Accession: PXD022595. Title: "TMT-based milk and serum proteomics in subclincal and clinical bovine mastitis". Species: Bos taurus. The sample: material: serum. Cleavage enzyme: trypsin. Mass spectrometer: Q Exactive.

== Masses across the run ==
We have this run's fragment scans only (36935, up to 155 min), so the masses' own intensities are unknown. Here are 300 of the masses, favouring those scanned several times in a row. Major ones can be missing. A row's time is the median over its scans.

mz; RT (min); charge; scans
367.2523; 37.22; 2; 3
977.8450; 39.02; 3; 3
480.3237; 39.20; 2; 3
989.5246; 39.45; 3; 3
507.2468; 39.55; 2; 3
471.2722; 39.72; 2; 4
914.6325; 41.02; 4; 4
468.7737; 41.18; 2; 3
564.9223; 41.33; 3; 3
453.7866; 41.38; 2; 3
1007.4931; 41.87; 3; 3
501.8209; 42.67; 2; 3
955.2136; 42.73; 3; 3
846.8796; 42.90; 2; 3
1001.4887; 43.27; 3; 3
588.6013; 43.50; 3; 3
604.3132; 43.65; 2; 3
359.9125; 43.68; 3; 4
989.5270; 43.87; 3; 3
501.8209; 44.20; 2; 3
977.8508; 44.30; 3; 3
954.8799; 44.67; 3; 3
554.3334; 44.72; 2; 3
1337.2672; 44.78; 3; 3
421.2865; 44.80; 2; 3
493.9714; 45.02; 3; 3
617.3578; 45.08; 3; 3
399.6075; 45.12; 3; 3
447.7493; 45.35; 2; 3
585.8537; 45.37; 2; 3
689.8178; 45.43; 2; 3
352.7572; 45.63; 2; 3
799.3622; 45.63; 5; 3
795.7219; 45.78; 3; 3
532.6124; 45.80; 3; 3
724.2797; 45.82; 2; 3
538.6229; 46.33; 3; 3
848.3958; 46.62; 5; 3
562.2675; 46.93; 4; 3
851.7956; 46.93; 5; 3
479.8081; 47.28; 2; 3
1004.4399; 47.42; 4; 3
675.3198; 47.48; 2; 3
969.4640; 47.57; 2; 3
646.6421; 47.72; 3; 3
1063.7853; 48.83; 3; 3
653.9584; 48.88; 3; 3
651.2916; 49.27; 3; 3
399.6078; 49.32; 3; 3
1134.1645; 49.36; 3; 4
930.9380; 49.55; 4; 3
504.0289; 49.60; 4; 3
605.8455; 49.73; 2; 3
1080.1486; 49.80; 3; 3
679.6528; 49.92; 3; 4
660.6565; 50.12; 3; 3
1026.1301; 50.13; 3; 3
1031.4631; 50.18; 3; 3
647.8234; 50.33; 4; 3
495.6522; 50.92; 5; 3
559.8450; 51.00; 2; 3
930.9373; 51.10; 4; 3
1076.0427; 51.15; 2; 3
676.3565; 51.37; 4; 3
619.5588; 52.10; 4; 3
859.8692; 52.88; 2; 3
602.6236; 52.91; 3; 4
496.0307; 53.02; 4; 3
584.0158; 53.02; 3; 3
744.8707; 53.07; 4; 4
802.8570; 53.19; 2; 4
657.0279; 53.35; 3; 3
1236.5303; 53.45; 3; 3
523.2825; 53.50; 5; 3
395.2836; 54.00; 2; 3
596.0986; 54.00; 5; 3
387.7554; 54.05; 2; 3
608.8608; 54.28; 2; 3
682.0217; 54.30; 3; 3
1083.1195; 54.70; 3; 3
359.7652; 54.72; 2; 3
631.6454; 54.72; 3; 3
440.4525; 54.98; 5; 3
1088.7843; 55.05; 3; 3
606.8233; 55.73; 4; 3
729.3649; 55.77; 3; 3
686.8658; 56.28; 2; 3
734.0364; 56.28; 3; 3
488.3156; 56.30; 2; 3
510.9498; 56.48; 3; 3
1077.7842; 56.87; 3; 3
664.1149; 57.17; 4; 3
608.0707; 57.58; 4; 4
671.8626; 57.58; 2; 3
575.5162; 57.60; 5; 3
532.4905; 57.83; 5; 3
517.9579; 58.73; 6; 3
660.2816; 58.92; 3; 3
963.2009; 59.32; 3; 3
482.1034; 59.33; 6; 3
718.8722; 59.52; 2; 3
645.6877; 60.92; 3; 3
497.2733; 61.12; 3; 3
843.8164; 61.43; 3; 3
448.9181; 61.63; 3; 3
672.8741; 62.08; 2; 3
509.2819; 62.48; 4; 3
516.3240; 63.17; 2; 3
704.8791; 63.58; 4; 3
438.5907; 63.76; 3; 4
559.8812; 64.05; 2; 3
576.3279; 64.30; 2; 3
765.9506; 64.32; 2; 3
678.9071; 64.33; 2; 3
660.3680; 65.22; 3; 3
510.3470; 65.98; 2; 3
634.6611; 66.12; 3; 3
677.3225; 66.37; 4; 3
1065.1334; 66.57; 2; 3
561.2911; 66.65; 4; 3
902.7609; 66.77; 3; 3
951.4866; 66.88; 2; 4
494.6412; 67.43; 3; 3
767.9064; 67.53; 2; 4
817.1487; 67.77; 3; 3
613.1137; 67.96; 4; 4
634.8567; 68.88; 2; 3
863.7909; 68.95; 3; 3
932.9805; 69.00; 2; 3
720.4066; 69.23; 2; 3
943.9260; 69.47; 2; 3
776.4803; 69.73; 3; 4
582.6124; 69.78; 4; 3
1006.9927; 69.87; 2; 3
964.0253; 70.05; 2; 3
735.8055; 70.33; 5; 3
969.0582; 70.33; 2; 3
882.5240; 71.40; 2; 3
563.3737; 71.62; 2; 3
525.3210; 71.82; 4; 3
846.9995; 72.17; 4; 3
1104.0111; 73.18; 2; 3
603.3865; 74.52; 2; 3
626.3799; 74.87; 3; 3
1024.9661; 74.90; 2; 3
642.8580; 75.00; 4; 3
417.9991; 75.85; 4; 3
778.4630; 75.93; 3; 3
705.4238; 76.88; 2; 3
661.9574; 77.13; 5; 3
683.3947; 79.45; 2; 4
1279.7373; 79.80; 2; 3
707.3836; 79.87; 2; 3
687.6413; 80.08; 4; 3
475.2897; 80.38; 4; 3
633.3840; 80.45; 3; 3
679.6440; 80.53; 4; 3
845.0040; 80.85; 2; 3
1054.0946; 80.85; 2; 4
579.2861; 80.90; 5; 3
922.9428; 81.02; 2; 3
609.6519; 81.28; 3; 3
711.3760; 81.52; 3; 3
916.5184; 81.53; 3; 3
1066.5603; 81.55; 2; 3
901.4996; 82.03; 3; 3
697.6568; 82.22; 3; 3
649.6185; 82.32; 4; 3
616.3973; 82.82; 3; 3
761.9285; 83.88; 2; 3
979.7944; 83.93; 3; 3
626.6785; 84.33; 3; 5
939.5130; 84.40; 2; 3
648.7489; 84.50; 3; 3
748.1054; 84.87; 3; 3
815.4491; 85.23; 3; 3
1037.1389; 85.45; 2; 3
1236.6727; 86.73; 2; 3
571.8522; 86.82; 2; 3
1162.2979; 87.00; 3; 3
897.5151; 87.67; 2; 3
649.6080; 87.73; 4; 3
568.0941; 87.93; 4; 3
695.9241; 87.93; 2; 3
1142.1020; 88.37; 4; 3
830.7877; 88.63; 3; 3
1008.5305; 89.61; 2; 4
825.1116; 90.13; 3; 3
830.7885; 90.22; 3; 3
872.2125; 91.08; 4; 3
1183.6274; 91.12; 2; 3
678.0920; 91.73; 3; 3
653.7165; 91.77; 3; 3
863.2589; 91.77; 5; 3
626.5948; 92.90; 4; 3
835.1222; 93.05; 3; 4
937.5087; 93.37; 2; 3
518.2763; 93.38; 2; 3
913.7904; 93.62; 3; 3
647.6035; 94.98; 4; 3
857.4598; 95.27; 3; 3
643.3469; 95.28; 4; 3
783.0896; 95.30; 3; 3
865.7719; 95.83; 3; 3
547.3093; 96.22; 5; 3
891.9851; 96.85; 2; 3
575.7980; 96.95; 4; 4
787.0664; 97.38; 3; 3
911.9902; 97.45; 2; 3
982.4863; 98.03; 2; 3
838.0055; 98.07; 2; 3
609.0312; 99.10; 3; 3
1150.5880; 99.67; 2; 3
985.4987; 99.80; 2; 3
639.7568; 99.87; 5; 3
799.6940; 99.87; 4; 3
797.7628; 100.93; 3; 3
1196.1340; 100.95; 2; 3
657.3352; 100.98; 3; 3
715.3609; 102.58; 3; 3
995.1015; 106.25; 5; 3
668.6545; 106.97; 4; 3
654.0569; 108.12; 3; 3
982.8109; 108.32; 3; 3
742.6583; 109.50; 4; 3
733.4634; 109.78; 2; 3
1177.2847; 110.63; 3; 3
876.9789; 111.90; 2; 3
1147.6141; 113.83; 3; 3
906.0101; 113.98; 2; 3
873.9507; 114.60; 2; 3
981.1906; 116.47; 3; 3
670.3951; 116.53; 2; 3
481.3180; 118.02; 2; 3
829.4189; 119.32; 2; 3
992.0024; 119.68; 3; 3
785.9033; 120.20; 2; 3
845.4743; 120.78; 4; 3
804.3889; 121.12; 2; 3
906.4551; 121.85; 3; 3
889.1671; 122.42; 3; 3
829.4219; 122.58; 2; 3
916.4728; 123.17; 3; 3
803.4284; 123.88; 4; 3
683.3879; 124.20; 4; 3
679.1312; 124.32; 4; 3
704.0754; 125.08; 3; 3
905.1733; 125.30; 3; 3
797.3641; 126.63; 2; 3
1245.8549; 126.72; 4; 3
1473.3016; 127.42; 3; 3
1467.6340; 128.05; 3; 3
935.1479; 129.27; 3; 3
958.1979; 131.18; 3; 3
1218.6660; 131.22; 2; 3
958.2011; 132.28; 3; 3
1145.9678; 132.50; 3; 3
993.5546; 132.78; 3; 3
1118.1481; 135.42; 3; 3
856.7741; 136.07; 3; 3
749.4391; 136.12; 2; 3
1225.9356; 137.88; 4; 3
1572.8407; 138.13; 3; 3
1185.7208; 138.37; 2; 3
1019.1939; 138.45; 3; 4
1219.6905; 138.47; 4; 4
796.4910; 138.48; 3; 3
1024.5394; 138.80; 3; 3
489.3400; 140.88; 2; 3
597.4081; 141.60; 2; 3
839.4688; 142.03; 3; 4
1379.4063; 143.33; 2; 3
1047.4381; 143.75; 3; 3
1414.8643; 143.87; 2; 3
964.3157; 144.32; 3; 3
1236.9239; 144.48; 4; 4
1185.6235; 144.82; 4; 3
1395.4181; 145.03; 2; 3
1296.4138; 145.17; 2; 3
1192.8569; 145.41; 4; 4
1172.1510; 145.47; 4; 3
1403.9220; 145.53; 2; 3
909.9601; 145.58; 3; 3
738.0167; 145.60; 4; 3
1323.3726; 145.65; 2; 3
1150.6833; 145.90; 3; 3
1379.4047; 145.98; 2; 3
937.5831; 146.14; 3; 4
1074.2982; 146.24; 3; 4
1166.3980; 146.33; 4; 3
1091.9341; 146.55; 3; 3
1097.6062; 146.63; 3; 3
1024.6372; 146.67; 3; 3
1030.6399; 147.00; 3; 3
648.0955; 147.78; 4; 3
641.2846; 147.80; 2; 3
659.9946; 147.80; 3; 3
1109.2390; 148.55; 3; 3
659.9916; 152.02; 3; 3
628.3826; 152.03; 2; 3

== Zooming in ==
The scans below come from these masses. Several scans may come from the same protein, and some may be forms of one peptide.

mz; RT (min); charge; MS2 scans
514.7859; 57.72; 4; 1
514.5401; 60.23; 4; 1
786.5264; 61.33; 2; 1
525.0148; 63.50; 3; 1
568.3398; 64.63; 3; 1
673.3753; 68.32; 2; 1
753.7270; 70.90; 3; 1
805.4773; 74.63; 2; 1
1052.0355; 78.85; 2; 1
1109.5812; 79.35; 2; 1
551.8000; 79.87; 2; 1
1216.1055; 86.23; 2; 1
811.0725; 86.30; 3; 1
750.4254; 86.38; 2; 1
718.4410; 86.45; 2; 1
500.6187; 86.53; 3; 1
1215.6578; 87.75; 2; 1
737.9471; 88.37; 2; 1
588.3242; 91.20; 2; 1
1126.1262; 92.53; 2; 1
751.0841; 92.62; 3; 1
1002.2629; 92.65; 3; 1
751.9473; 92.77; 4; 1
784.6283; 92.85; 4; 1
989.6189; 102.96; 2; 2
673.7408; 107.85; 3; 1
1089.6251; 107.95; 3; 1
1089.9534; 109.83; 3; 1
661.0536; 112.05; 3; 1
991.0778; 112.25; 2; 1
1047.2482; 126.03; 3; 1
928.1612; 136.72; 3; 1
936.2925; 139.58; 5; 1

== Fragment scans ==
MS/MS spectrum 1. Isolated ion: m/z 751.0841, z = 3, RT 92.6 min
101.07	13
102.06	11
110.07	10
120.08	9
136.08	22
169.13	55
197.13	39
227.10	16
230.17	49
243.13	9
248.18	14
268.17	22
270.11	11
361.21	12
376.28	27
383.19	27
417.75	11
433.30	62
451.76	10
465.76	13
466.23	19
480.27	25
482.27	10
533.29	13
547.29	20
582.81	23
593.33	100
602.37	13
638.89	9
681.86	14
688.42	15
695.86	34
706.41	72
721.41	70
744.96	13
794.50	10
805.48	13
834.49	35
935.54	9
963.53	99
Ranked matches:
  [+229.1629]-SYIQLEPVADTVIC[+57.0215]GK[+229.1629] - confident
Source protein: Pregnancy zone protein (LOC506828, F1MJK3)
Peak identities:
imm(Q) 101.07
imm(E) 102.06
imm(Y) 136.08
internal PV-CO 169.13
internal PV 197.13
internal EP 227.10
intact tag 230.17
internal LE 243.13
internal PVA 268.17
y1 376.28
internal PVAD 383.19
y2 433.30
b2 480.27
y3 593.33
y4 706.41
b4 721.41
y5 805.48
b5 834.49
a6 935.54
b6 963.53

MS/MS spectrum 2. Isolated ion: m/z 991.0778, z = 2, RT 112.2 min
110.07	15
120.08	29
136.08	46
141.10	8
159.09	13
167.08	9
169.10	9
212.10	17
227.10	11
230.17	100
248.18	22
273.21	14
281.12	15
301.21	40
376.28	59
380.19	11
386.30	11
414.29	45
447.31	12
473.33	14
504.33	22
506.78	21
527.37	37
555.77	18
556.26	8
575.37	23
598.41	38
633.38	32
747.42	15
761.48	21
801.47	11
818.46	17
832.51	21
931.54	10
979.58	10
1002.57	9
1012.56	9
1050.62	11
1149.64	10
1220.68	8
Ranked matches:
  [+229.1629]-ALLAYAFALAGDQAK[+229.1629] - confident
Source protein: Pregnancy zone protein (LOC506828, F1MJK3)
Peak identities:
imm(F) 120.08
imm(Y) 136.08
intact tag 230.17
a1 273.21
b1 301.21
y1 376.28
a2 386.30
b2 414.29
y2 447.31
b3 527.37
y3 575.37
b4 598.41
y5 747.42
b5 761.48
y6 818.46
b6 832.51
y7 931.54
b7 979.58
y8 1002.57
b8 1050.62
y9 1149.64
y10 1220.68

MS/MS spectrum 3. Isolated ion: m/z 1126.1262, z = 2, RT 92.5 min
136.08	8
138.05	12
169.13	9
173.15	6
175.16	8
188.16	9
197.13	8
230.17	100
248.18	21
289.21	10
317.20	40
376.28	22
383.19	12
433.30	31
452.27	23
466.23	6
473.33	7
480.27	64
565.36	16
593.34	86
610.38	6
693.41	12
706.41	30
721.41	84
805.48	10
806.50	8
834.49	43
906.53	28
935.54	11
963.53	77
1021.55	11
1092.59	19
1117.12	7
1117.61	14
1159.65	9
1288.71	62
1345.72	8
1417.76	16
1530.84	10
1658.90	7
Same neutral mass as scan 1, in a different charge state and at about the same time. Shared peaks include scan 1's b2, b4, b5, b6, y1, y2, y4 and y5.
Ranked matches:
  [+229.1629]-SYIQLEPVADTVIC[+57.0215]GK[+229.1629] - confident
Source protein: Pregnancy zone protein (LOC506828, F1MJK3)
Peak identities:
imm(Y) 136.08
internal PV-CO 169.13
internal PV 197.13
intact tag 230.17
a1 289.21
b1 317.20
y1 376.28
internal PVAD 383.19
y2 433.30
a2 452.27
b2 480.27
a4 693.41
y4 706.41
b4 721.41
y5 805.48
a5 806.50
b5 834.49
y6 906.53
a6 935.54
b6 963.53
y7 1021.55
y8 1092.59
p-H2O^2 1117.12
p-NH3^2 1117.61
b8 1159.65
y10 1288.71
b10 1345.72
y11 1417.76
y12 1530.84
b13 1658.90

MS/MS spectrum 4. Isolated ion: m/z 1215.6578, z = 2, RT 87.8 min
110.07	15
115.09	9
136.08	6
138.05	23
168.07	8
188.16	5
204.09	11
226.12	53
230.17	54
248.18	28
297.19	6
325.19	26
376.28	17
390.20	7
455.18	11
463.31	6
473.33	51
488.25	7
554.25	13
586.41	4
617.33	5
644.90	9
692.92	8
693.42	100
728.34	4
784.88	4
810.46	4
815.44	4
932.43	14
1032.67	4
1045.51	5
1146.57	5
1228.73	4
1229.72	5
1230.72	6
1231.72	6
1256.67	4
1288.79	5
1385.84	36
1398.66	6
Ranked matches:
  [+229.1629]-C[+57.0215]INAEDITHN[+0.9840]GIIYIPK[+229.1629] - confident
Source protein: Pregnancy zone protein (LOC506828, F1MJK3)
Peak identities:
imm(H) 110.07
imm(Y) 136.08
intact tag 230.17
y1 376.28
b1 390.20
y2 473.33
y3 586.41
b3 617.33
b11^2 728.34
b12^2 784.88
b6 932.43
y7 1032.67
b7 1045.51
b8 1146.57
b10 1398.66

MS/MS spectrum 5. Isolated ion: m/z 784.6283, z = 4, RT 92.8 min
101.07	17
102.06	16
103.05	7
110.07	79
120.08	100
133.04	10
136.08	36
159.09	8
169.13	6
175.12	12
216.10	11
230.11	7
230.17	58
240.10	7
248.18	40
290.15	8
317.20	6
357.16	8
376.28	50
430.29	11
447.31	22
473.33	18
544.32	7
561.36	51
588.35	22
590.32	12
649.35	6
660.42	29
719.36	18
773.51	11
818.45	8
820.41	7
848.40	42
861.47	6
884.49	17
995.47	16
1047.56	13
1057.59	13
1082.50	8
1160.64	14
Ranked matches:
  [+229.1629]-SIC[+57.0215]EEFSQQADDEGC[+57.0215]FTQLVNAK[+229.1629] via the M+1 peak - confident
Source protein: Pregnancy zone protein (LOC506828, F1MJK3)
Peak identities:
imm(Q) 101.07
imm(E) 102.06
imm(F) 120.08
imm(C(cam)) 133.04
internal SQ 216.10
internal TQ 230.11
intact tag 230.17
b1 317.20
y1 376.28
b2 430.29
y2 447.31
y3 561.36
b3 590.32
y4 660.42
b4 719.36
y5 773.51
a5 820.41
b5 848.40
b6 995.47
b7 1082.50

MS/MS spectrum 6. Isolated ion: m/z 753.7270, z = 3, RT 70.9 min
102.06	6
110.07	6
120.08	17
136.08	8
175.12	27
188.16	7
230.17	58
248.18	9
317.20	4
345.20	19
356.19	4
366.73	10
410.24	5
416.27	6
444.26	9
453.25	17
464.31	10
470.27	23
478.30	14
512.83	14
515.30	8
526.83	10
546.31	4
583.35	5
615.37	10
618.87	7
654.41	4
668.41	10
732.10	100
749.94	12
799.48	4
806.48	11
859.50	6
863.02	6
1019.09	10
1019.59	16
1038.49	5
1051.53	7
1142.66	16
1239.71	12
Ranked matches:
  [+229.1629]-SAGTFSEEFQVDEAK[+229.1629]R - fairly confident
Source protein: Pregnancy zone protein (LOC506828, F1MJK3)
Peak identities:
imm(E) 102.06
imm(F) 120.08
y1 175.12
intact tag 230.17
b1 317.20
y4^2 366.73
b4 546.31
b8 1038.49

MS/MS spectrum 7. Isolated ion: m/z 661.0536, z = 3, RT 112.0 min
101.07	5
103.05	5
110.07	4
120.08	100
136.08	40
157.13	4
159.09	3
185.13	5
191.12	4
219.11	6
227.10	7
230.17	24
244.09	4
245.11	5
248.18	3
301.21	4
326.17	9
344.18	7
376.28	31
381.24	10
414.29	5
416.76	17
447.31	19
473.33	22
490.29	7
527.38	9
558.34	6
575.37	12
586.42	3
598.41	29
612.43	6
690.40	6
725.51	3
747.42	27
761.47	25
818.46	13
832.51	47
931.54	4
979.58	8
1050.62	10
Same neutral mass as scan 2, in a different charge state and at about the same time. Recurring here: scan 2's b7, b8, y1, y2, y3, y5, y6 and y7.
Ranked matches:
  [+229.1629]-ALLAYAFALAGDQAK[+229.1629] - confident
Source protein: Pregnancy zone protein (LOC506828, F1MJK3)
Peak identities:
imm(Q) 101.07
imm(F) 120.08
imm(Y) 136.08
internal LA-CO 157.13
internal LA 185.13
internal AF-CO 191.12
internal AF 219.11
intact tag 230.17
internal DQ 244.09
b1 301.21
y1 376.28
b2 414.29
y2 447.31
b3 527.38
y3-NH3 558.34
y3 575.37
b4 598.41
y4 690.40
y5 747.42
b5 761.47
y6 818.46
b6 832.51
y7 931.54
b7 979.58
b8 1050.62

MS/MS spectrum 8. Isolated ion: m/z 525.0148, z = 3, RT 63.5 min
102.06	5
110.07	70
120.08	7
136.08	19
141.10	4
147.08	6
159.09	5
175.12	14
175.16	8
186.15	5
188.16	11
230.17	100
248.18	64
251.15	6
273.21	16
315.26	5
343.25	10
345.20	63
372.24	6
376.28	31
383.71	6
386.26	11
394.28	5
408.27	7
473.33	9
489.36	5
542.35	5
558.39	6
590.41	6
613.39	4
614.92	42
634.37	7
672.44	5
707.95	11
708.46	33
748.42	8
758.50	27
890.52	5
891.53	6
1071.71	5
Ranked matches:
  [+229.1629]-N[+0.9840]LK[+229.1629]PATIK[+229.1629] - confident
Source protein: Pregnancy zone protein (LOC506828, F1MJK3)
Peak identities:
intact tag 230.17
b1 345.20
y1 376.28
b3^2 408.27
y2 489.36
y6^2 558.39
y3 590.41
y7^2 614.92
y5 758.50

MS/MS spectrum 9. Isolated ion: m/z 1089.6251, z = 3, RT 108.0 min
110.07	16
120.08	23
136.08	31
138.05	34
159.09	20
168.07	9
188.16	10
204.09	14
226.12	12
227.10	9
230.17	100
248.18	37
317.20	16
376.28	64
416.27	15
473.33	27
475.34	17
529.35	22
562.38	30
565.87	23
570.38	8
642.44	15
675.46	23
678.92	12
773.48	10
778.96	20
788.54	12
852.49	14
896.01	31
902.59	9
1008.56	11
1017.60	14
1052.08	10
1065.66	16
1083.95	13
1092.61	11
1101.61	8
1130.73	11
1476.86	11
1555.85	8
Ranked matches:
  [+229.1629]-SVLLMK[+229.1629]PEAEFSPQSVYNLLSVK[+229.1629] - confident
Source protein: Pregnancy zone protein (LOC506828, F1MJK3)
Peak identities:
imm(F) 120.08
imm(Y) 136.08
internal PQ 226.12
internal PE 227.10
intact tag 230.17
b1 317.20
y1 376.28
b2 416.27
y2 475.34
b3 529.35
y3 562.38
b6^2 565.87
b4 642.44
y4 675.46
b8^2 678.92
b5 773.48
b10^2 778.96
y5 788.54
b11^2 852.49
b12^2 896.01
y6 902.59
b14^2 1008.56
b15^2 1052.08
y7 1065.66
p-NH3^3 1083.95
b16-H2O^2 1092.61
b16^2 1101.61
b6 1130.73
y11 1476.86

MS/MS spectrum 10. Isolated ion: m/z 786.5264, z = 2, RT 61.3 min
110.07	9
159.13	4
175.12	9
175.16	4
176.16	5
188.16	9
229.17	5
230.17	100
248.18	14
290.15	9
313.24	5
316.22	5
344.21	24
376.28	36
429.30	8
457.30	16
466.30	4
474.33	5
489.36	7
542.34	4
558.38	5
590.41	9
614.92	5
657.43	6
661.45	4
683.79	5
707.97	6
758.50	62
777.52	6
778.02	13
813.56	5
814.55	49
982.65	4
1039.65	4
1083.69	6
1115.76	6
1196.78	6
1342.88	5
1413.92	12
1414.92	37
Relative to scan 8, this peptide measures about 0.98 Da lighter. Shared peaks include that scan's y1, y2, y3, y5, y6^2 and y7^2. Shifted by that mass: scan 8's b1 to 344.21.
Ranked matches:
  [+229.1629]-NLK[+229.1629]PATIK[+229.1629] - confident
Source protein: Pregnancy zone protein (LOC506828, F1MJK3)
Peak identities:
intact tag 230.17
a1 316.22
b1 344.21
y1 376.28
a2 429.30
b2 457.30
y2 489.36
b6^2 542.34
y6^2 558.38
y3 590.41
y7^2 614.92
y4 661.45
y5 758.50
p-H2O^2 777.52
p-NH3^2 778.02
b3 814.55
b5 982.65
b6 1083.69
y6 1115.76
b7 1196.78

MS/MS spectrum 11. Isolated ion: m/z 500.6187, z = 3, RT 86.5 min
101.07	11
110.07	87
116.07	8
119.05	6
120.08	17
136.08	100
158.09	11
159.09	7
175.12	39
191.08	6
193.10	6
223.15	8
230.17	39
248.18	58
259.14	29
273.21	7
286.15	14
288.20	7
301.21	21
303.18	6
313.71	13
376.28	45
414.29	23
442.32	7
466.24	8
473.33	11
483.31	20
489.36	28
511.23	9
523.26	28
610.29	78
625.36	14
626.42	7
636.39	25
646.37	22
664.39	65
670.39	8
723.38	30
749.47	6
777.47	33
Ranked matches:
  [+229.1629]-AISYLISGYQR - confident
Source protein: Pregnancy zone protein (LOC506828, F1MJK3)
Peak identities:
imm(Q) 101.07
imm(Y) 136.08
y1-NH3 158.09
y1 175.12
intact tag 230.17
a1 273.21
y2-NH3 286.15
b1 301.21
y2 303.18
b2 414.29
y3 466.24
a3 473.33
b3-H2O 483.31
y4 523.26
y5 610.29
a4 636.39
b4-H2O 646.37
b4 664.39
y6 723.38
a5 749.47
b5 777.47

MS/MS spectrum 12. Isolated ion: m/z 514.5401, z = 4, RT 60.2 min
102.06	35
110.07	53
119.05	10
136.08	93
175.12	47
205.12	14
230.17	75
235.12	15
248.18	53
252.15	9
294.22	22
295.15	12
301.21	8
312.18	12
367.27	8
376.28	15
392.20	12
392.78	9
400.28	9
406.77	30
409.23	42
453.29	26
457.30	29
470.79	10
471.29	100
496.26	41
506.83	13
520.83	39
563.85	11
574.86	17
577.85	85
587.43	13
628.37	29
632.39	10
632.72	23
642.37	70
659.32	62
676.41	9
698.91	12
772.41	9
Ranked matches:
  [+229.1629]-K[+229.1629]PQEVNELYSPHR - confident
Source protein: Pregnancy zone protein (LOC506828, F1MJK3)
Peak identities:
imm(E) 102.06
imm(H) 110.07
imm(Y) 136.08
y1 175.12
y3^2 205.12
intact tag 230.17
internal PH 235.12
b1^2 294.22
y2-NH3 295.15
y2 312.18
y3-NH3 392.20
b3^2 406.77
y3 409.23
b4^2 471.29
y4 496.26
b5^2 520.83
b6^2 577.85
b1 587.43
b7^2 642.37
y5 659.32
b8^2 698.91
y6 772.41

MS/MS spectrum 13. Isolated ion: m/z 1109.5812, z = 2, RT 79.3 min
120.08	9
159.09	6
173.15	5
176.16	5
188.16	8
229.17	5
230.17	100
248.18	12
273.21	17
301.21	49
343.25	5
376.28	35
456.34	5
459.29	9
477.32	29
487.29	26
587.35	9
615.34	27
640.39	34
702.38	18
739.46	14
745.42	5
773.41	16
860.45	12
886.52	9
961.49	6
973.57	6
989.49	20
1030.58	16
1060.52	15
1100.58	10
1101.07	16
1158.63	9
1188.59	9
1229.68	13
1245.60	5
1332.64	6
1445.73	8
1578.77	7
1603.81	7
Ranked matches:
  [+229.1629]-AWQSASEAQGSFVYTK[+229.1629] - confident
Source protein: Pregnancy zone protein (LOC506828, F1MJK3)
Peak identities:
imm(F) 120.08
imm(W) 159.09
intact tag 230.17
a1 273.21
b1 301.21
y1 376.28
a2 459.29
y2 477.32
b2 487.29
a3 587.35
b3 615.34
y3 640.39
b4 702.38
y4 739.46
a5 745.42
b5 773.41
b6 860.45
y5 886.52
a7 961.49
b7 989.49
y7 1030.58
b8 1060.52
p-H2O^2 1100.58
p-NH3^2 1101.07
y8 1158.63
b9 1188.59
y9 1229.68
b10 1245.60
b11 1332.64
b13 1578.77
y13 1603.81

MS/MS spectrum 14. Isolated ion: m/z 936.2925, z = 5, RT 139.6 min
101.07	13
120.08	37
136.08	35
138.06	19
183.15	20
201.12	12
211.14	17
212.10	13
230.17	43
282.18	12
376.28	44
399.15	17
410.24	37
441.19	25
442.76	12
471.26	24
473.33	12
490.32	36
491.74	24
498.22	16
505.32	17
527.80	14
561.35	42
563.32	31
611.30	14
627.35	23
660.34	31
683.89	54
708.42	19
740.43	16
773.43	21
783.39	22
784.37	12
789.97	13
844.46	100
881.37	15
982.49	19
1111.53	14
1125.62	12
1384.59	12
Ranked matches:
  [+229.1629]-VESDIAPIAQLLVYTILPN[+0.9840]GEVIADTEELDIENC[+57.0215]FANK[+229.1629] via the M+1 peak - leaning
  [+229.1629]-VESDIAPIAQLLVYTILPNGEVIADTEELDIENC[+57.0215]FANK[+229.1629] via the M+2 peak - doubtful
Source protein: Pregnancy zone protein (LOC506828, F1MJK3)
Peak identities (best match):
imm(Q) 101.07
imm(F) 120.08
imm(Y) 136.08
internal PI-CO 183.15
internal PI 211.14
intact tag 230.17
internal IAP 282.18
y1 376.28
internal PN[+0.9840]GE 399.15
internal PIAQ 410.24
y2 490.32
y6^2 491.74
internal PN[+0.9840]GEV 498.22
y3 561.35
internal PN[+0.9840]GEVI 611.30
b4 660.34
y4 708.42
b5 773.43
b6 844.46
y6 982.49
y7 1111.53
b9 1125.62

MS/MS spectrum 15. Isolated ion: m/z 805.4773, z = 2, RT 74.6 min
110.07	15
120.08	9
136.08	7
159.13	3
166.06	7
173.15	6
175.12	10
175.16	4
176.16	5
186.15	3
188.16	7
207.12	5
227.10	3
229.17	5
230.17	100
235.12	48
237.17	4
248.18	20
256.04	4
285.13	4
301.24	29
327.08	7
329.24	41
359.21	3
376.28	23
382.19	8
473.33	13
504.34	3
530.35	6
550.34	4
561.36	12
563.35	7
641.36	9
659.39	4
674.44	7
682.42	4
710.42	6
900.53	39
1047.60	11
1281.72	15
Ranked matches:
  [+229.1629]-VPHFPEIGQK[+229.1629] - confident
Source protein: Pregnancy zone protein (LOC506828, F1MJK3)
Peak identities:
imm(H) 110.07
imm(F) 120.08
internal PH-CO 207.12
internal PE 227.10
intact tag 230.17
internal PH 235.12
internal HF 285.13
a1 301.24
b1 329.24
y1 376.28
internal PHF 382.19
y2 504.34
y3 561.36
b3 563.35
y9^2 641.36
y4 674.44
a4 682.42
b4 710.42
y6 900.53
y7 1047.60
y9 1281.72

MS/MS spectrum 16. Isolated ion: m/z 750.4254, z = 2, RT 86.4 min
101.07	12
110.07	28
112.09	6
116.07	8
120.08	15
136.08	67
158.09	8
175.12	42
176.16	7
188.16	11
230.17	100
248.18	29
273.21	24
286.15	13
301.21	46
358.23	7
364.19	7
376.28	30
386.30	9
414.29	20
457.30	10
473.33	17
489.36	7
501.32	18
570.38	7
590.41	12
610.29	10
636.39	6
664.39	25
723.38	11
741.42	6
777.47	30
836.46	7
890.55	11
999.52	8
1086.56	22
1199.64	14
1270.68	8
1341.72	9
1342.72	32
Same neutral mass as scan 11, in a different charge state and at about the same time. Shared peaks include that scan's b1, b2, b4, b5, y1, y5 and y6.
Ranked matches:
  [+229.1629]-AISYLISGYQR - confident
Source protein: Pregnancy zone protein (LOC506828, F1MJK3)
Peak identities:
imm(Q) 101.07
imm(R-NH3) 112.09
imm(Y) 136.08
y1-NH3 158.09
y1 175.12
intact tag 230.17
a1 273.21
y2-NH3 286.15
b1 301.21
internal ISY 364.19
a2 386.30
b2 414.29
a3 473.33
b3 501.32
y5 610.29
a4 636.39
b4 664.39
y6 723.38
p-H2O^2 741.42
b5 777.47
y7 836.46
b6 890.55
y8 999.52
y9 1086.56
y10 1199.64

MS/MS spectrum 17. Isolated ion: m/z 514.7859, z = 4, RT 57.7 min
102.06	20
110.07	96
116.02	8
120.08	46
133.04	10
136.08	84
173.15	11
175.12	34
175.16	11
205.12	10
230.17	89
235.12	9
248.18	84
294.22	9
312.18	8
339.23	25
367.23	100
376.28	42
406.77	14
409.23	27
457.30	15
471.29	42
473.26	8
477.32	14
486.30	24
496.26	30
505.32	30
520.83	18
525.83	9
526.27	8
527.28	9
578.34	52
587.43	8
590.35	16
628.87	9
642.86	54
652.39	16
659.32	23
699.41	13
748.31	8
Compared with scan 12, the neutral mass is about 0.98 Da heavier. The peaks in common include scan 12's b4^2, b5^2, y1, y2, y3, y3^2, y4 and y5. Shifted by that mass, divided by the ion's charge: that scan's b6^2 to 578.34, b7^2 to 642.86, b8^2 to 699.41.
Ranked matches:
  [+229.1629]-K[+229.1629]PQEVN[+0.9840]ELYSPHR - confident
Source protein: Pregnancy zone protein (LOC506828, F1MJK3)
Peak identities:
imm(E) 102.06
imm(H) 110.07
imm(Y) 136.08
y1 175.12
y3^2 205.12
intact tag 230.17
internal PH 235.12
b1^2 294.22
y2 312.18
b3^2 406.77
y3 409.23
b4^2 471.29
y4 496.26
b5^2 520.83
b6^2 578.34
b1 587.43
b7^2 642.86
y5 659.32
b8^2 699.41

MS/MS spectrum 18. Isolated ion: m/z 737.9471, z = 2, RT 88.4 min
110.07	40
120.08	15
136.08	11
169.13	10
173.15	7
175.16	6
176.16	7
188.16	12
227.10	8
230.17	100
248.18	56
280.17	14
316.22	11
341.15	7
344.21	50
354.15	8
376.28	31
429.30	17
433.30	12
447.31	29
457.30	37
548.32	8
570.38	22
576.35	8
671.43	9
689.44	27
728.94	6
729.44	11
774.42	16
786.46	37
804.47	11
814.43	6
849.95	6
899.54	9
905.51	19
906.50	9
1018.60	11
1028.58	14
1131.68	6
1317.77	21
Ranked matches:
  [+229.1629]-NLLTDLEAK[+229.1629] - confident
Source protein: Pregnancy zone protein (LOC506828, F1MJK3)
Peak identities:
intact tag 230.17
a1 316.22
b1 344.21
y1 376.28
a2 429.30
y2 447.31
b2 457.30
b3 570.38
y3 576.35
b4 671.43
y4 689.44
p-H2O^2 728.94
p-NH3^2 729.44
b5 786.46
y5 804.47
b6 899.54
y6 905.51
y7 1018.60
b7 1028.58
y8 1131.68

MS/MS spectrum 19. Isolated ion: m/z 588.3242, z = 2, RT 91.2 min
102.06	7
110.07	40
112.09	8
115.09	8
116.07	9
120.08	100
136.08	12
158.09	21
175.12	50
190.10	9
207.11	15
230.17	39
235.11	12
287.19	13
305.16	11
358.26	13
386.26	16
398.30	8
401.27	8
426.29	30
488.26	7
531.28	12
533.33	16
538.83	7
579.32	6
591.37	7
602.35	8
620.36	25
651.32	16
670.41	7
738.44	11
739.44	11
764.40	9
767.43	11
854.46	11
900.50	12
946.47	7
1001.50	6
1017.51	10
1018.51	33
Ranked matches:
  [+229.1629]-GVFSFSFR - confident
Source protein: Pregnancy zone protein (LOC506828, F1MJK3)
Peak identities:
imm(R-NH3) 112.09
imm(F) 120.08
y1-NH3 158.09
y1 175.12
internal FS-CO 207.11
intact tag 230.17
internal FS 235.11
b1 287.19
y2-NH3 305.16
a2 358.26
b2 386.26
b3 533.33
p-H2O^2 579.32
b4-H2O 602.35
b4 620.36
a5 739.44
b5 767.43
b6 854.46

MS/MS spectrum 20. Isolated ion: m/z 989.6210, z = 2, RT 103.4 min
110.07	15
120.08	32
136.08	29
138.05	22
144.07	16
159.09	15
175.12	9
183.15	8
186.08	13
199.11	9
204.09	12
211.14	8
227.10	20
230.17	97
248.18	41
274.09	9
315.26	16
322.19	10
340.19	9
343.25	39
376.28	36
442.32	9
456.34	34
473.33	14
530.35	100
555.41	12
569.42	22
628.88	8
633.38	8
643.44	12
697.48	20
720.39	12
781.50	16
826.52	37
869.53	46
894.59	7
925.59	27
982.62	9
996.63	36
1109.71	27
Ranked matches:
  [+229.1629]-LLLQEVALPEIPGK[+229.1629] - confident
Source protein: Pregnancy zone protein (LOC506828, F1MJK3)
Peak identities:
internal LP-CO 183.15
internal PE-CO 199.11
internal LP 211.14
internal PE 227.10
intact tag 230.17
a1 315.26
internal LPE 340.19
b1 343.25
y1 376.28
b2 456.34
y3 530.35
b3 569.42
y4 643.44
b4 697.48
b5 826.52
y6 869.53
b6 925.59
y7 982.62
b7 996.63
b8 1109.71

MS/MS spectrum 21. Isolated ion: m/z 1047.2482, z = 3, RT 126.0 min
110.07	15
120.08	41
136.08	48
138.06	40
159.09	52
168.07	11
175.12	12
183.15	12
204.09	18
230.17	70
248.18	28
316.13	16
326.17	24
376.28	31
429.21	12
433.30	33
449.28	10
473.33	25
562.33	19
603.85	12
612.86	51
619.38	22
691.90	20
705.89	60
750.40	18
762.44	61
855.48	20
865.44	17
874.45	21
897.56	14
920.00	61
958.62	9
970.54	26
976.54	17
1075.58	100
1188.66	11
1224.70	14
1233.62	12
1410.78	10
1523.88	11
Ranked matches:
  [+229.1629]-K[+229.1629]YFPETWIWELIPLDMWGK[+229.1629] - confident
Source protein: Pregnancy zone protein (LOC506828, F1MJK3)
Peak identities:
imm(F) 120.08
imm(Y) 136.08
imm(W) 159.09
intact tag 230.17
internal WE 316.13
internal PLD 326.17
y1 376.28
internal IWE 429.21
y2 433.30
b3^2 449.28
b5^2 562.33
b6-H2O^2 603.85
b6^2 612.86
y3 619.38
b7^2 705.89
b8^2 762.44
b9^2 855.48
y5 865.44
b3 897.56
b10^2 920.00
b11^2 976.54
y7 1075.58
y8 1188.66
b6 1224.70
b7 1410.78
b8 1523.88

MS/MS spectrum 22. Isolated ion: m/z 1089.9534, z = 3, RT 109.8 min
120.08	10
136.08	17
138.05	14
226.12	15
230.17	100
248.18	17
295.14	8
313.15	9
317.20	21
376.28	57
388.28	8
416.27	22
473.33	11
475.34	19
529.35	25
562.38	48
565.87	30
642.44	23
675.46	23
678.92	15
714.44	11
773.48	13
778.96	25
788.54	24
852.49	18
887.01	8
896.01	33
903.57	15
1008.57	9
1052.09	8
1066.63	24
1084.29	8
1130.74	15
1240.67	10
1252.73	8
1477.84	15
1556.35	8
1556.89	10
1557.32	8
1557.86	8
Relative to scan 9, the neutral mass is about 0.98 Da heavier. Shared peaks include scan 9's b12^2, b14^2, b15^2, y1, y2, y3, y4 and y5. Moved by the same mass: scan 9's y6 to 903.57, y7 to 1066.63, y11 to 1477.84.
Ranked matches:
  [+229.1629]-SVLLMK[+229.1629]PEAEFSPQSVYN[+0.9840]LLSVK[+229.1629] - confident
Source protein: Pregnancy zone protein (LOC506828, F1MJK3)
Peak identities:
imm(F) 120.08
imm(Y) 136.08
internal PQ 226.12
intact tag 230.17
internal SPQ-H2O 295.14
internal SPQ 313.15
b1 317.20
y1 376.28
a2 388.28
b2 416.27
y2 475.34
b3 529.35
y3 562.38
b6^2 565.87
b4 642.44
y4 675.46
b8^2 678.92
b9^2 714.44
b5 773.48
b10^2 778.96
y5 788.54
b11^2 852.49
b12-H2O^2 887.01
b12^2 896.01
y6 903.57
b14^2 1008.57
b15^2 1052.09
y7 1066.63
b6 1130.74
b18^2 1240.67
y9 1252.73
y11 1477.84

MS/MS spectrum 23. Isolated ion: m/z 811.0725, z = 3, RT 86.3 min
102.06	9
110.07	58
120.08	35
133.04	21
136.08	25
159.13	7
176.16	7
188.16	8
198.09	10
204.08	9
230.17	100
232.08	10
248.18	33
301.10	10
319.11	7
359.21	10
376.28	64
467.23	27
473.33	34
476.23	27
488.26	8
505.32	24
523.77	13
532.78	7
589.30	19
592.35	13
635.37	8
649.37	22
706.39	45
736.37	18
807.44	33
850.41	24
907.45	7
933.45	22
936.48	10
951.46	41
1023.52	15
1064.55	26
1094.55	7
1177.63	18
Ranked matches:
  [+229.1629]-EETFNTLLC[+57.0215]ASETGGSEK[+229.1629] - confident
Source protein: Pregnancy zone protein (LOC506828, F1MJK3)
Peak identities:
imm(E) 102.06
imm(F) 120.08
imm(C(cam)) 133.04
internal C[+57.0215]A-CO 204.08
intact tag 230.17
internal C[+57.0215]A 232.08
internal C[+57.0215]AS-H2O 301.10
internal C[+57.0215]AS 319.11
b1 359.21
y1 376.28
b2 488.26
y2 505.32
b3 589.30
y3 592.35
y4 649.37
y5 706.39
b4 736.37
y6 807.44
b5 850.41
b6-H2O 933.45
y7 936.48
b6 951.46
y8 1023.52
b7 1064.55
y9 1094.55
b8 1177.63

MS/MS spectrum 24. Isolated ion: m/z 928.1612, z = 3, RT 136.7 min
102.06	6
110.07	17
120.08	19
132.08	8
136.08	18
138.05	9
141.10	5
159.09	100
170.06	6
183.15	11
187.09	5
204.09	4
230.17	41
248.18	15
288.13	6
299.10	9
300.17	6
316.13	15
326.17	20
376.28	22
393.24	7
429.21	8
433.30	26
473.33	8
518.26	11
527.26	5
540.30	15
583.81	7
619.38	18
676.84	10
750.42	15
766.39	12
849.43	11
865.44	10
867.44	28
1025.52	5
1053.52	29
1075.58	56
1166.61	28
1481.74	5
Relative to scan 21, this peptide measures about 357.26 Da lighter. Recurring here: scan 21's y1, y2, y3, y5 and y7. Shifted by that mass: scan 21's b3 to 540.30 (b2 here), b6 to 867.44 (b5 here), b7 to 1053.52 (b6 here), b8 to 1166.61 (b7 here).
Ranked matches:
  [+229.1629]-YFPETWIWELIPLDMWGK[+229.1629] - confident
Source protein: Pregnancy zone protein (LOC506828, F1MJK3)
Peak identities:
imm(E) 102.06
imm(F) 120.08
imm(Y) 136.08
imm(W) 159.09
intact tag 230.17
internal TW 288.13
internal WI 300.17
internal WE 316.13
internal PLD 326.17
y1 376.28
b1 393.24
internal IWE 429.21
y2 433.30
b2 540.30
y3 619.38
y4 750.42
b4 766.39
b5-H2O 849.43
y5 865.44
b5 867.44
a6 1025.52
b6 1053.52
y7 1075.58
b7 1166.61
b9 1481.74

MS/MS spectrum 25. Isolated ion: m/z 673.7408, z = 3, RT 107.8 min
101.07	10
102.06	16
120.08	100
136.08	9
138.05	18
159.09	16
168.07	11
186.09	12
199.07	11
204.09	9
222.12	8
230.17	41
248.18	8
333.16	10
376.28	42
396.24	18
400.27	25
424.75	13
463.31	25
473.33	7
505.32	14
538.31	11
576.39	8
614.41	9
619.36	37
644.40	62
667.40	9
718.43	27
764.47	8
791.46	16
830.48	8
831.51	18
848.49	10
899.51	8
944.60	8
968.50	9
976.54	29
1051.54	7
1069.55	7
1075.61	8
Ranked matches:
  [+229.1629]-GLPFFGQVLLVNEK[+229.1629] - confident
Source protein: Pregnancy zone protein (LOC506828, F1MJK3)
Peak identities:
imm(Q) 101.07
imm(E) 102.06
imm(F) 120.08
internal GQ 186.09
intact tag 230.17
internal FGQ 333.16
y1 376.28
b2 400.27
y2 505.32
y3 619.36
b4 644.40
y4 718.43
b5 791.46
b6-H2O 830.48
y5 831.51
b6 848.49
y6 944.60
b7 976.54
b8 1075.61

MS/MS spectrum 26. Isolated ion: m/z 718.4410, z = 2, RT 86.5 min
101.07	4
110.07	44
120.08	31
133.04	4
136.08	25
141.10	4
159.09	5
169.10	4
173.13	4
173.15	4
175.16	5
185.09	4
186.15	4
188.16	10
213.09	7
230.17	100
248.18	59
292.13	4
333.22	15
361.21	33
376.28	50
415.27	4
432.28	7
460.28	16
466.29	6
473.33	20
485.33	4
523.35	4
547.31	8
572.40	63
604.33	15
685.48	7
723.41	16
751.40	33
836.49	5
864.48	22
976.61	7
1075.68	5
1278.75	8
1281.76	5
Ranked matches:
  [+229.1629]-MVSGFIPVK[+229.1629] - confident
Source protein: Pregnancy zone protein (LOC506828, F1MJK3)
Peak identities:
imm(F) 120.08
intact tag 230.17
internal SGF 292.13
a1 333.22
b1 361.21
y1 376.28
a2 432.28
b2 460.28
b3 547.31
y3 572.40
b4 604.33
y4 685.48
a5 723.41
b5 751.40
a6 836.49
b6 864.48
y7 976.61
y8 1075.68

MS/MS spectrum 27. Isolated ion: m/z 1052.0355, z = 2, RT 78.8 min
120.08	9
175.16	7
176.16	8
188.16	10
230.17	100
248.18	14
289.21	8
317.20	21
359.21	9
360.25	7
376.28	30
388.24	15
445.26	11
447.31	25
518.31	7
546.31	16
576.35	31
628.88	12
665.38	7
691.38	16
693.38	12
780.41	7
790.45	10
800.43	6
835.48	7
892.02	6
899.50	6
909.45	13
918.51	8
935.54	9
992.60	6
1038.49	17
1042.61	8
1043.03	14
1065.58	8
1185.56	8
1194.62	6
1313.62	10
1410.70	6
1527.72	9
Compared with scan 6, the neutral mass is about 156.10 Da lighter. The peaks in common include that scan's b1, b4 and b8.
Ranked matches:
  [+229.1629]-SAGTFSEEFQVDEAK[+229.1629] - confident
Source protein: Pregnancy zone protein (LOC506828, F1MJK3)
Peak identities:
imm(F) 120.08
intact tag 230.17
a1 289.21
b1 317.20
a2 360.25
y1 376.28
b2 388.24
b3 445.26
y2 447.31
a4 518.31
b4 546.31
y3 576.35
a5 665.38
y4 691.38
b5 693.38
b6 780.41
y5 790.45
b7 909.45
y6 918.51
b8 1038.49
p-H2O^2 1043.03
y7 1065.58
b9 1185.56
y8 1194.62
b10 1313.62
y10 1410.70
b12 1527.72

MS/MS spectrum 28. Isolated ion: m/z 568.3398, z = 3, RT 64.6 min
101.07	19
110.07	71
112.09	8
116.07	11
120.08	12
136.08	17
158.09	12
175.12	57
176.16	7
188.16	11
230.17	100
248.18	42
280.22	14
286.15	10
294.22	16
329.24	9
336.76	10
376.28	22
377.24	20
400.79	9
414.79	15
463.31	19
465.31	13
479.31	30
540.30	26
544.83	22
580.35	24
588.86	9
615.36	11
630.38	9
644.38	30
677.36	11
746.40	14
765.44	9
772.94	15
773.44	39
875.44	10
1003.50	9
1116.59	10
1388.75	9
Ranked matches:
  [+229.1629]-K[+229.1629]LQEMAQIQR - confident
Source protein: Pregnancy zone protein (LOC506828, F1MJK3)
Peak identities:
imm(Q) 101.07
imm(R-NH3) 112.09
y1-NH3 158.09
y1 175.12
intact tag 230.17
y2-NH3 286.15
b1^2 294.22
b3^2 414.79
b4^2 479.31
b5^2 544.83
b6^2 580.35
y5 615.36
b7^2 644.38
y6 746.40
y7 875.44
y8 1003.50
y9 1116.59

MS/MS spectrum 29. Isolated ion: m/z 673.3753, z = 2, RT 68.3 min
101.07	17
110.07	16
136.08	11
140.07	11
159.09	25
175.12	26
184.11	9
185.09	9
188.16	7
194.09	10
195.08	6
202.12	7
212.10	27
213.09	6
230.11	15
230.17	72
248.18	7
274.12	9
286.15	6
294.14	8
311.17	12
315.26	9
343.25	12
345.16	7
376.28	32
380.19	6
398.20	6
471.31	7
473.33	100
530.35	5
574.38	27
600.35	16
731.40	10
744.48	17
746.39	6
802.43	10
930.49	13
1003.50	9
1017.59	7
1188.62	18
Against scan 28, this peptide measures about 357.26 Da lighter. Shared peaks include that scan's y1, y6 and y8.
Ranked matches:
  [+229.1629]-LQEMAQIQR - confident
Source protein: Pregnancy zone protein (LOC506828, F1MJK3)
Peak identities:
imm(Q) 101.07
y1 175.12
intact tag 230.17
y2-NH3 286.15
a1 315.26
b1 343.25
b2 471.31
b3 600.35
b4 731.40
y6 746.39
b5 802.43
b6 930.49
y8 1003.50

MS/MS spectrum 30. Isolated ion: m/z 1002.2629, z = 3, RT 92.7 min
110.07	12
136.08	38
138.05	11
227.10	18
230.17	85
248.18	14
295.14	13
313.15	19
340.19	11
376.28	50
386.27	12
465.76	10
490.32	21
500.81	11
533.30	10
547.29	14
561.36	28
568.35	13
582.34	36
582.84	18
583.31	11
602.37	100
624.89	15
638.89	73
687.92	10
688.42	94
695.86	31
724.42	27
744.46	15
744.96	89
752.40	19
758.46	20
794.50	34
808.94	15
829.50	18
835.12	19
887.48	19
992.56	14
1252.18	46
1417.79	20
Ranked matches:
  [+229.1629]-TSK[+229.1629]PQYLVLVPSQLYAGVPEK[+229.1629] - confident
Source protein: Pregnancy zone protein (LOC506828, F1MJK3)
Peak identities:
imm(Y) 136.08
internal PE 227.10
intact tag 230.17
internal PSQ-H2O 295.14
internal PSQ 313.15
y1 376.28
b5^2 500.81
b6^2 582.34
y3 602.37
b7^2 638.89
b8^2 688.42
b9^2 744.96
y5 758.46
b10^2 794.50
y6 829.50
y7 992.56
y11 1417.79

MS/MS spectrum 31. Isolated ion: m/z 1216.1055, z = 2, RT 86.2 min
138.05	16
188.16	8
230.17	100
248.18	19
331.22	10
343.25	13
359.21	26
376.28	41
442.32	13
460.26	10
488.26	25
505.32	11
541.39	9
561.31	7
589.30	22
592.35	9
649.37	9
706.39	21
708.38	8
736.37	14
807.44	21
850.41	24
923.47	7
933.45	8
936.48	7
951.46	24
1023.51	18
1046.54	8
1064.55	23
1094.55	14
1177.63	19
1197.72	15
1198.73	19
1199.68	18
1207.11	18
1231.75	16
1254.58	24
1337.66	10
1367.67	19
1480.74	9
The same neutral mass as scan 23, in a different charge state and at about the same time. The peaks in common include that scan's y2, y3, y4, y5, y6, y7, y8 and y9.
Ranked matches:
  [+229.1629]-EETFNTLLC[+57.0215]ASETGGSEK[+229.1629] - confident
Source protein: Pregnancy zone protein (LOC506828, F1MJK3)
Peak identities:
intact tag 230.17
a1 331.22
b1 359.21
y1 376.28
a2 460.26
b2 488.26
y2 505.32
a3 561.31
b3 589.30
y3 592.35
y4 649.37
y5 706.39
a4 708.38
b4 736.37
y6 807.44
b5 850.41
a6 923.47
b6-H2O 933.45
y7 936.48
b6 951.46
y8 1023.51
b7-H2O 1046.54
b7 1064.55
y9 1094.55
b8 1177.63
p-H2O^2 1207.11
y10 1254.58
b9 1337.66
y11 1367.67
y12 1480.74

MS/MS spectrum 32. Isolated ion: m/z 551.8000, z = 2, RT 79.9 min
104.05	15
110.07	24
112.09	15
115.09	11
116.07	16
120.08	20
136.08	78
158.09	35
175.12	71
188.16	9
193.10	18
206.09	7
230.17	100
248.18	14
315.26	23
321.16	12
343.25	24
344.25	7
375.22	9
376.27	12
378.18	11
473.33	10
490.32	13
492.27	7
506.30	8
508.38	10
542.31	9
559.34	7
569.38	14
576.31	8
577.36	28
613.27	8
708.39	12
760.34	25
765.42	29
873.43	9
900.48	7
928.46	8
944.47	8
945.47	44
Ranked matches:
  [+229.1629]-IFSMGYR - confident
Source protein: Pregnancy zone protein (LOC506828, F1MJK3)
Peak identities:
imm(M) 104.05
imm(R-NH3) 112.09
imm(F) 120.08
imm(Y) 136.08
y1-NH3 158.09
y1 175.12
intact tag 230.17
a1 315.26
y2-NH3 321.16
b1 343.25
y3-NH3 378.18
b2 490.32
b3-H2O 559.34
b3 577.36
y5 613.27
b4 708.39
y6 760.34
b5 765.42

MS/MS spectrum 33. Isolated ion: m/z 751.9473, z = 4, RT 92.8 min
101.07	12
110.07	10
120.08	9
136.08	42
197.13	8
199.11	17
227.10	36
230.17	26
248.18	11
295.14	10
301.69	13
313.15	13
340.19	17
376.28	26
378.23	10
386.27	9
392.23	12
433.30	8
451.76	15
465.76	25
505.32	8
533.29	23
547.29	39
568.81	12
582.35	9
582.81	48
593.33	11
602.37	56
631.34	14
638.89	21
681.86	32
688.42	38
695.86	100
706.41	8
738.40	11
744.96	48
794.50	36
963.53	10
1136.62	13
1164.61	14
Same neutral mass as scan 30, in a different charge state and at about the same time. The peaks in common include that scan's b6^2, b7^2, b8^2, b9^2, b10^2, y1 and y3.
Ranked matches:
  [+229.1629]-TSK[+229.1629]PQYLVLVPSQLYAGVPEK[+229.1629] - fairly confident
Source protein: Pregnancy zone protein (LOC506828, F1MJK3)
Peak identities:
imm(Q) 101.07
imm(Y) 136.08
intact tag 230.17
internal PSQ-H2O 295.14
y3^2 301.69
internal PSQ 313.15
y1 376.28
y2 505.32
b6^2 582.35
y3 602.37
b7^2 638.89
b8^2 688.42
b9^2 744.96
b10^2 794.50

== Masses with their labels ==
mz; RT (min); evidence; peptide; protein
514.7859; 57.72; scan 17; [+229.1629]-K[+229.1629]PQEVN[+0.9840]ELYSPHR; Pregnancy zone protein (F1MJK3)
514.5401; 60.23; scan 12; [+229.1629]-K[+229.1629]PQEVNELYSPHR; Pregnancy zone protein (F1MJK3)
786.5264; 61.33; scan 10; [+229.1629]-NLK[+229.1629]PATIK[+229.1629]; Pregnancy zone protein (F1MJK3)
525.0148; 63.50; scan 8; [+229.1629]-N[+0.9840]LK[+229.1629]PATIK[+229.1629]; Pregnancy zone protein (F1MJK3)
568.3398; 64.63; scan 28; [+229.1629]-K[+229.1629]LQEMAQIQR; Pregnancy zone protein (F1MJK3)
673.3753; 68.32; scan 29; [+229.1629]-LQEMAQIQR; Pregnancy zone protein (F1MJK3)
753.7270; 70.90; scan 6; [+229.1629]-SAGTFSEEFQVDEAK[+229.1629]R; Pregnancy zone protein (F1MJK3)
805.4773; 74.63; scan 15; [+229.1629]-VPHFPEIGQK[+229.1629]; Pregnancy zone protein (F1MJK3)
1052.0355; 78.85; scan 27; [+229.1629]-SAGTFSEEFQVDEAK[+229.1629]; Pregnancy zone protein (F1MJK3)
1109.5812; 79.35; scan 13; [+229.1629]-AWQSASEAQGSFVYTK[+229.1629]; Pregnancy zone protein (F1MJK3)
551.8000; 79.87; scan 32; [+229.1629]-IFSMGYR; Pregnancy zone protein (F1MJK3)
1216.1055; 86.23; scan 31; [+229.1629]-EETFNTLLC[+57.0215]ASETGGSEK[+229.1629]; Pregnancy zone protein (F1MJK3)
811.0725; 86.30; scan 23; [+229.1629]-EETFNTLLC[+57.0215]ASETGGSEK[+229.1629]; Pregnancy zone protein (F1MJK3)
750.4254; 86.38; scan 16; [+229.1629]-AISYLISGYQR; Pregnancy zone protein (F1MJK3)
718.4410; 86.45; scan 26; [+229.1629]-MVSGFIPVK[+229.1629]; Pregnancy zone protein (F1MJK3)
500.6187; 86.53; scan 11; [+229.1629]-AISYLISGYQR; Pregnancy zone protein (F1MJK3)
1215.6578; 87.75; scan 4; [+229.1629]-C[+57.0215]INAEDITHN[+0.9840]GIIYIPK[+229.1629]; Pregnancy zone protein (F1MJK3)
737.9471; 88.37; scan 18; [+229.1629]-NLLTDLEAK[+229.1629]; Pregnancy zone protein (F1MJK3)
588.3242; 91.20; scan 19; [+229.1629]-GVFSFSFR; Pregnancy zone protein (F1MJK3)
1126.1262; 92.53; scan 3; [+229.1629]-SYIQLEPVADTVIC[+57.0215]GK[+229.1629]; Pregnancy zone protein (F1MJK3)
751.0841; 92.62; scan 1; [+229.1629]-SYIQLEPVADTVIC[+57.0215]GK[+229.1629]; Pregnancy zone protein (F1MJK3)
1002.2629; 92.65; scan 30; [+229.1629]-TSK[+229.1629]PQYLVLVPSQLYAGVPEK[+229.1629]; Pregnancy zone protein (F1MJK3)
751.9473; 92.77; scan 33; [+229.1629]-TSK[+229.1629]PQYLVLVPSQLYAGVPEK[+229.1629]; Pregnancy zone protein (F1MJK3)
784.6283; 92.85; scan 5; [+229.1629]-SIC[+57.0215]EEFSQQADDEGC[+57.0215]FTQLVNAK[+229.1629] via the M+1 peak; Pregnancy zone protein (F1MJK3)
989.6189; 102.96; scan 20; [+229.1629]-LLLQEVALPEIPGK[+229.1629]; Pregnancy zone protein (F1MJK3)
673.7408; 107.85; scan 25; [+229.1629]-GLPFFGQVLLVNEK[+229.1629]; Pregnancy zone protein (F1MJK3)
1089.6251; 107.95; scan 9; [+229.1629]-SVLLMK[+229.1629]PEAEFSPQSVYNLLSVK[+229.1629]; Pregnancy zone protein (F1MJK3)
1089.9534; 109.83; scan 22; [+229.1629]-SVLLMK[+229.1629]PEAEFSPQSVYN[+0.9840]LLSVK[+229.1629]; Pregnancy zone protein (F1MJK3)
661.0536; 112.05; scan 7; [+229.1629]-ALLAYAFALAGDQAK[+229.1629]; Pregnancy zone protein (F1MJK3)
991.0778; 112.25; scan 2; [+229.1629]-ALLAYAFALAGDQAK[+229.1629]; Pregnancy zone protein (F1MJK3)
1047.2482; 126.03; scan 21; [+229.1629]-K[+229.1629]YFPETWIWELIPLDMWGK[+229.1629]; Pregnancy zone protein (F1MJK3)
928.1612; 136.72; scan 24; [+229.1629]-YFPETWIWELIPLDMWGK[+229.1629]; Pregnancy zone protein (F1MJK3)
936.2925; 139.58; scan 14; [+229.1629]-VESDIAPIAQLLVYTILPN[+0.9840]GEVIADTEELDIENC[+57.0215]FANK[+229.1629] via the M+1 peak (uncertain); Pregnancy zone protein (F1MJK3)

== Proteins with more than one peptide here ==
- Scans 1, 2, 3, 4, 5, 6, 7, 8, 9, 10, 11, 12, 13, 14, 15, 16, 17, 18, 19, 20, 21, 22, 23, 24, 25, 26, 27, 28, 29, 30, 31, 32 and 33: 25 peptides of Pregnancy zone protein (LOC506828, F1MJK3). These scans cover residues 25-45, 71-79, 281-303, 358-371, 453-468, 518-563, 599-621, 623-629, 639-655, 748-766, 902-911, 928-945, 1019-1029, 1146-1176, 1202-1214, 1296-1325, 1400-1408, 1413-1422 and 1456-1463 of its 1491 residues.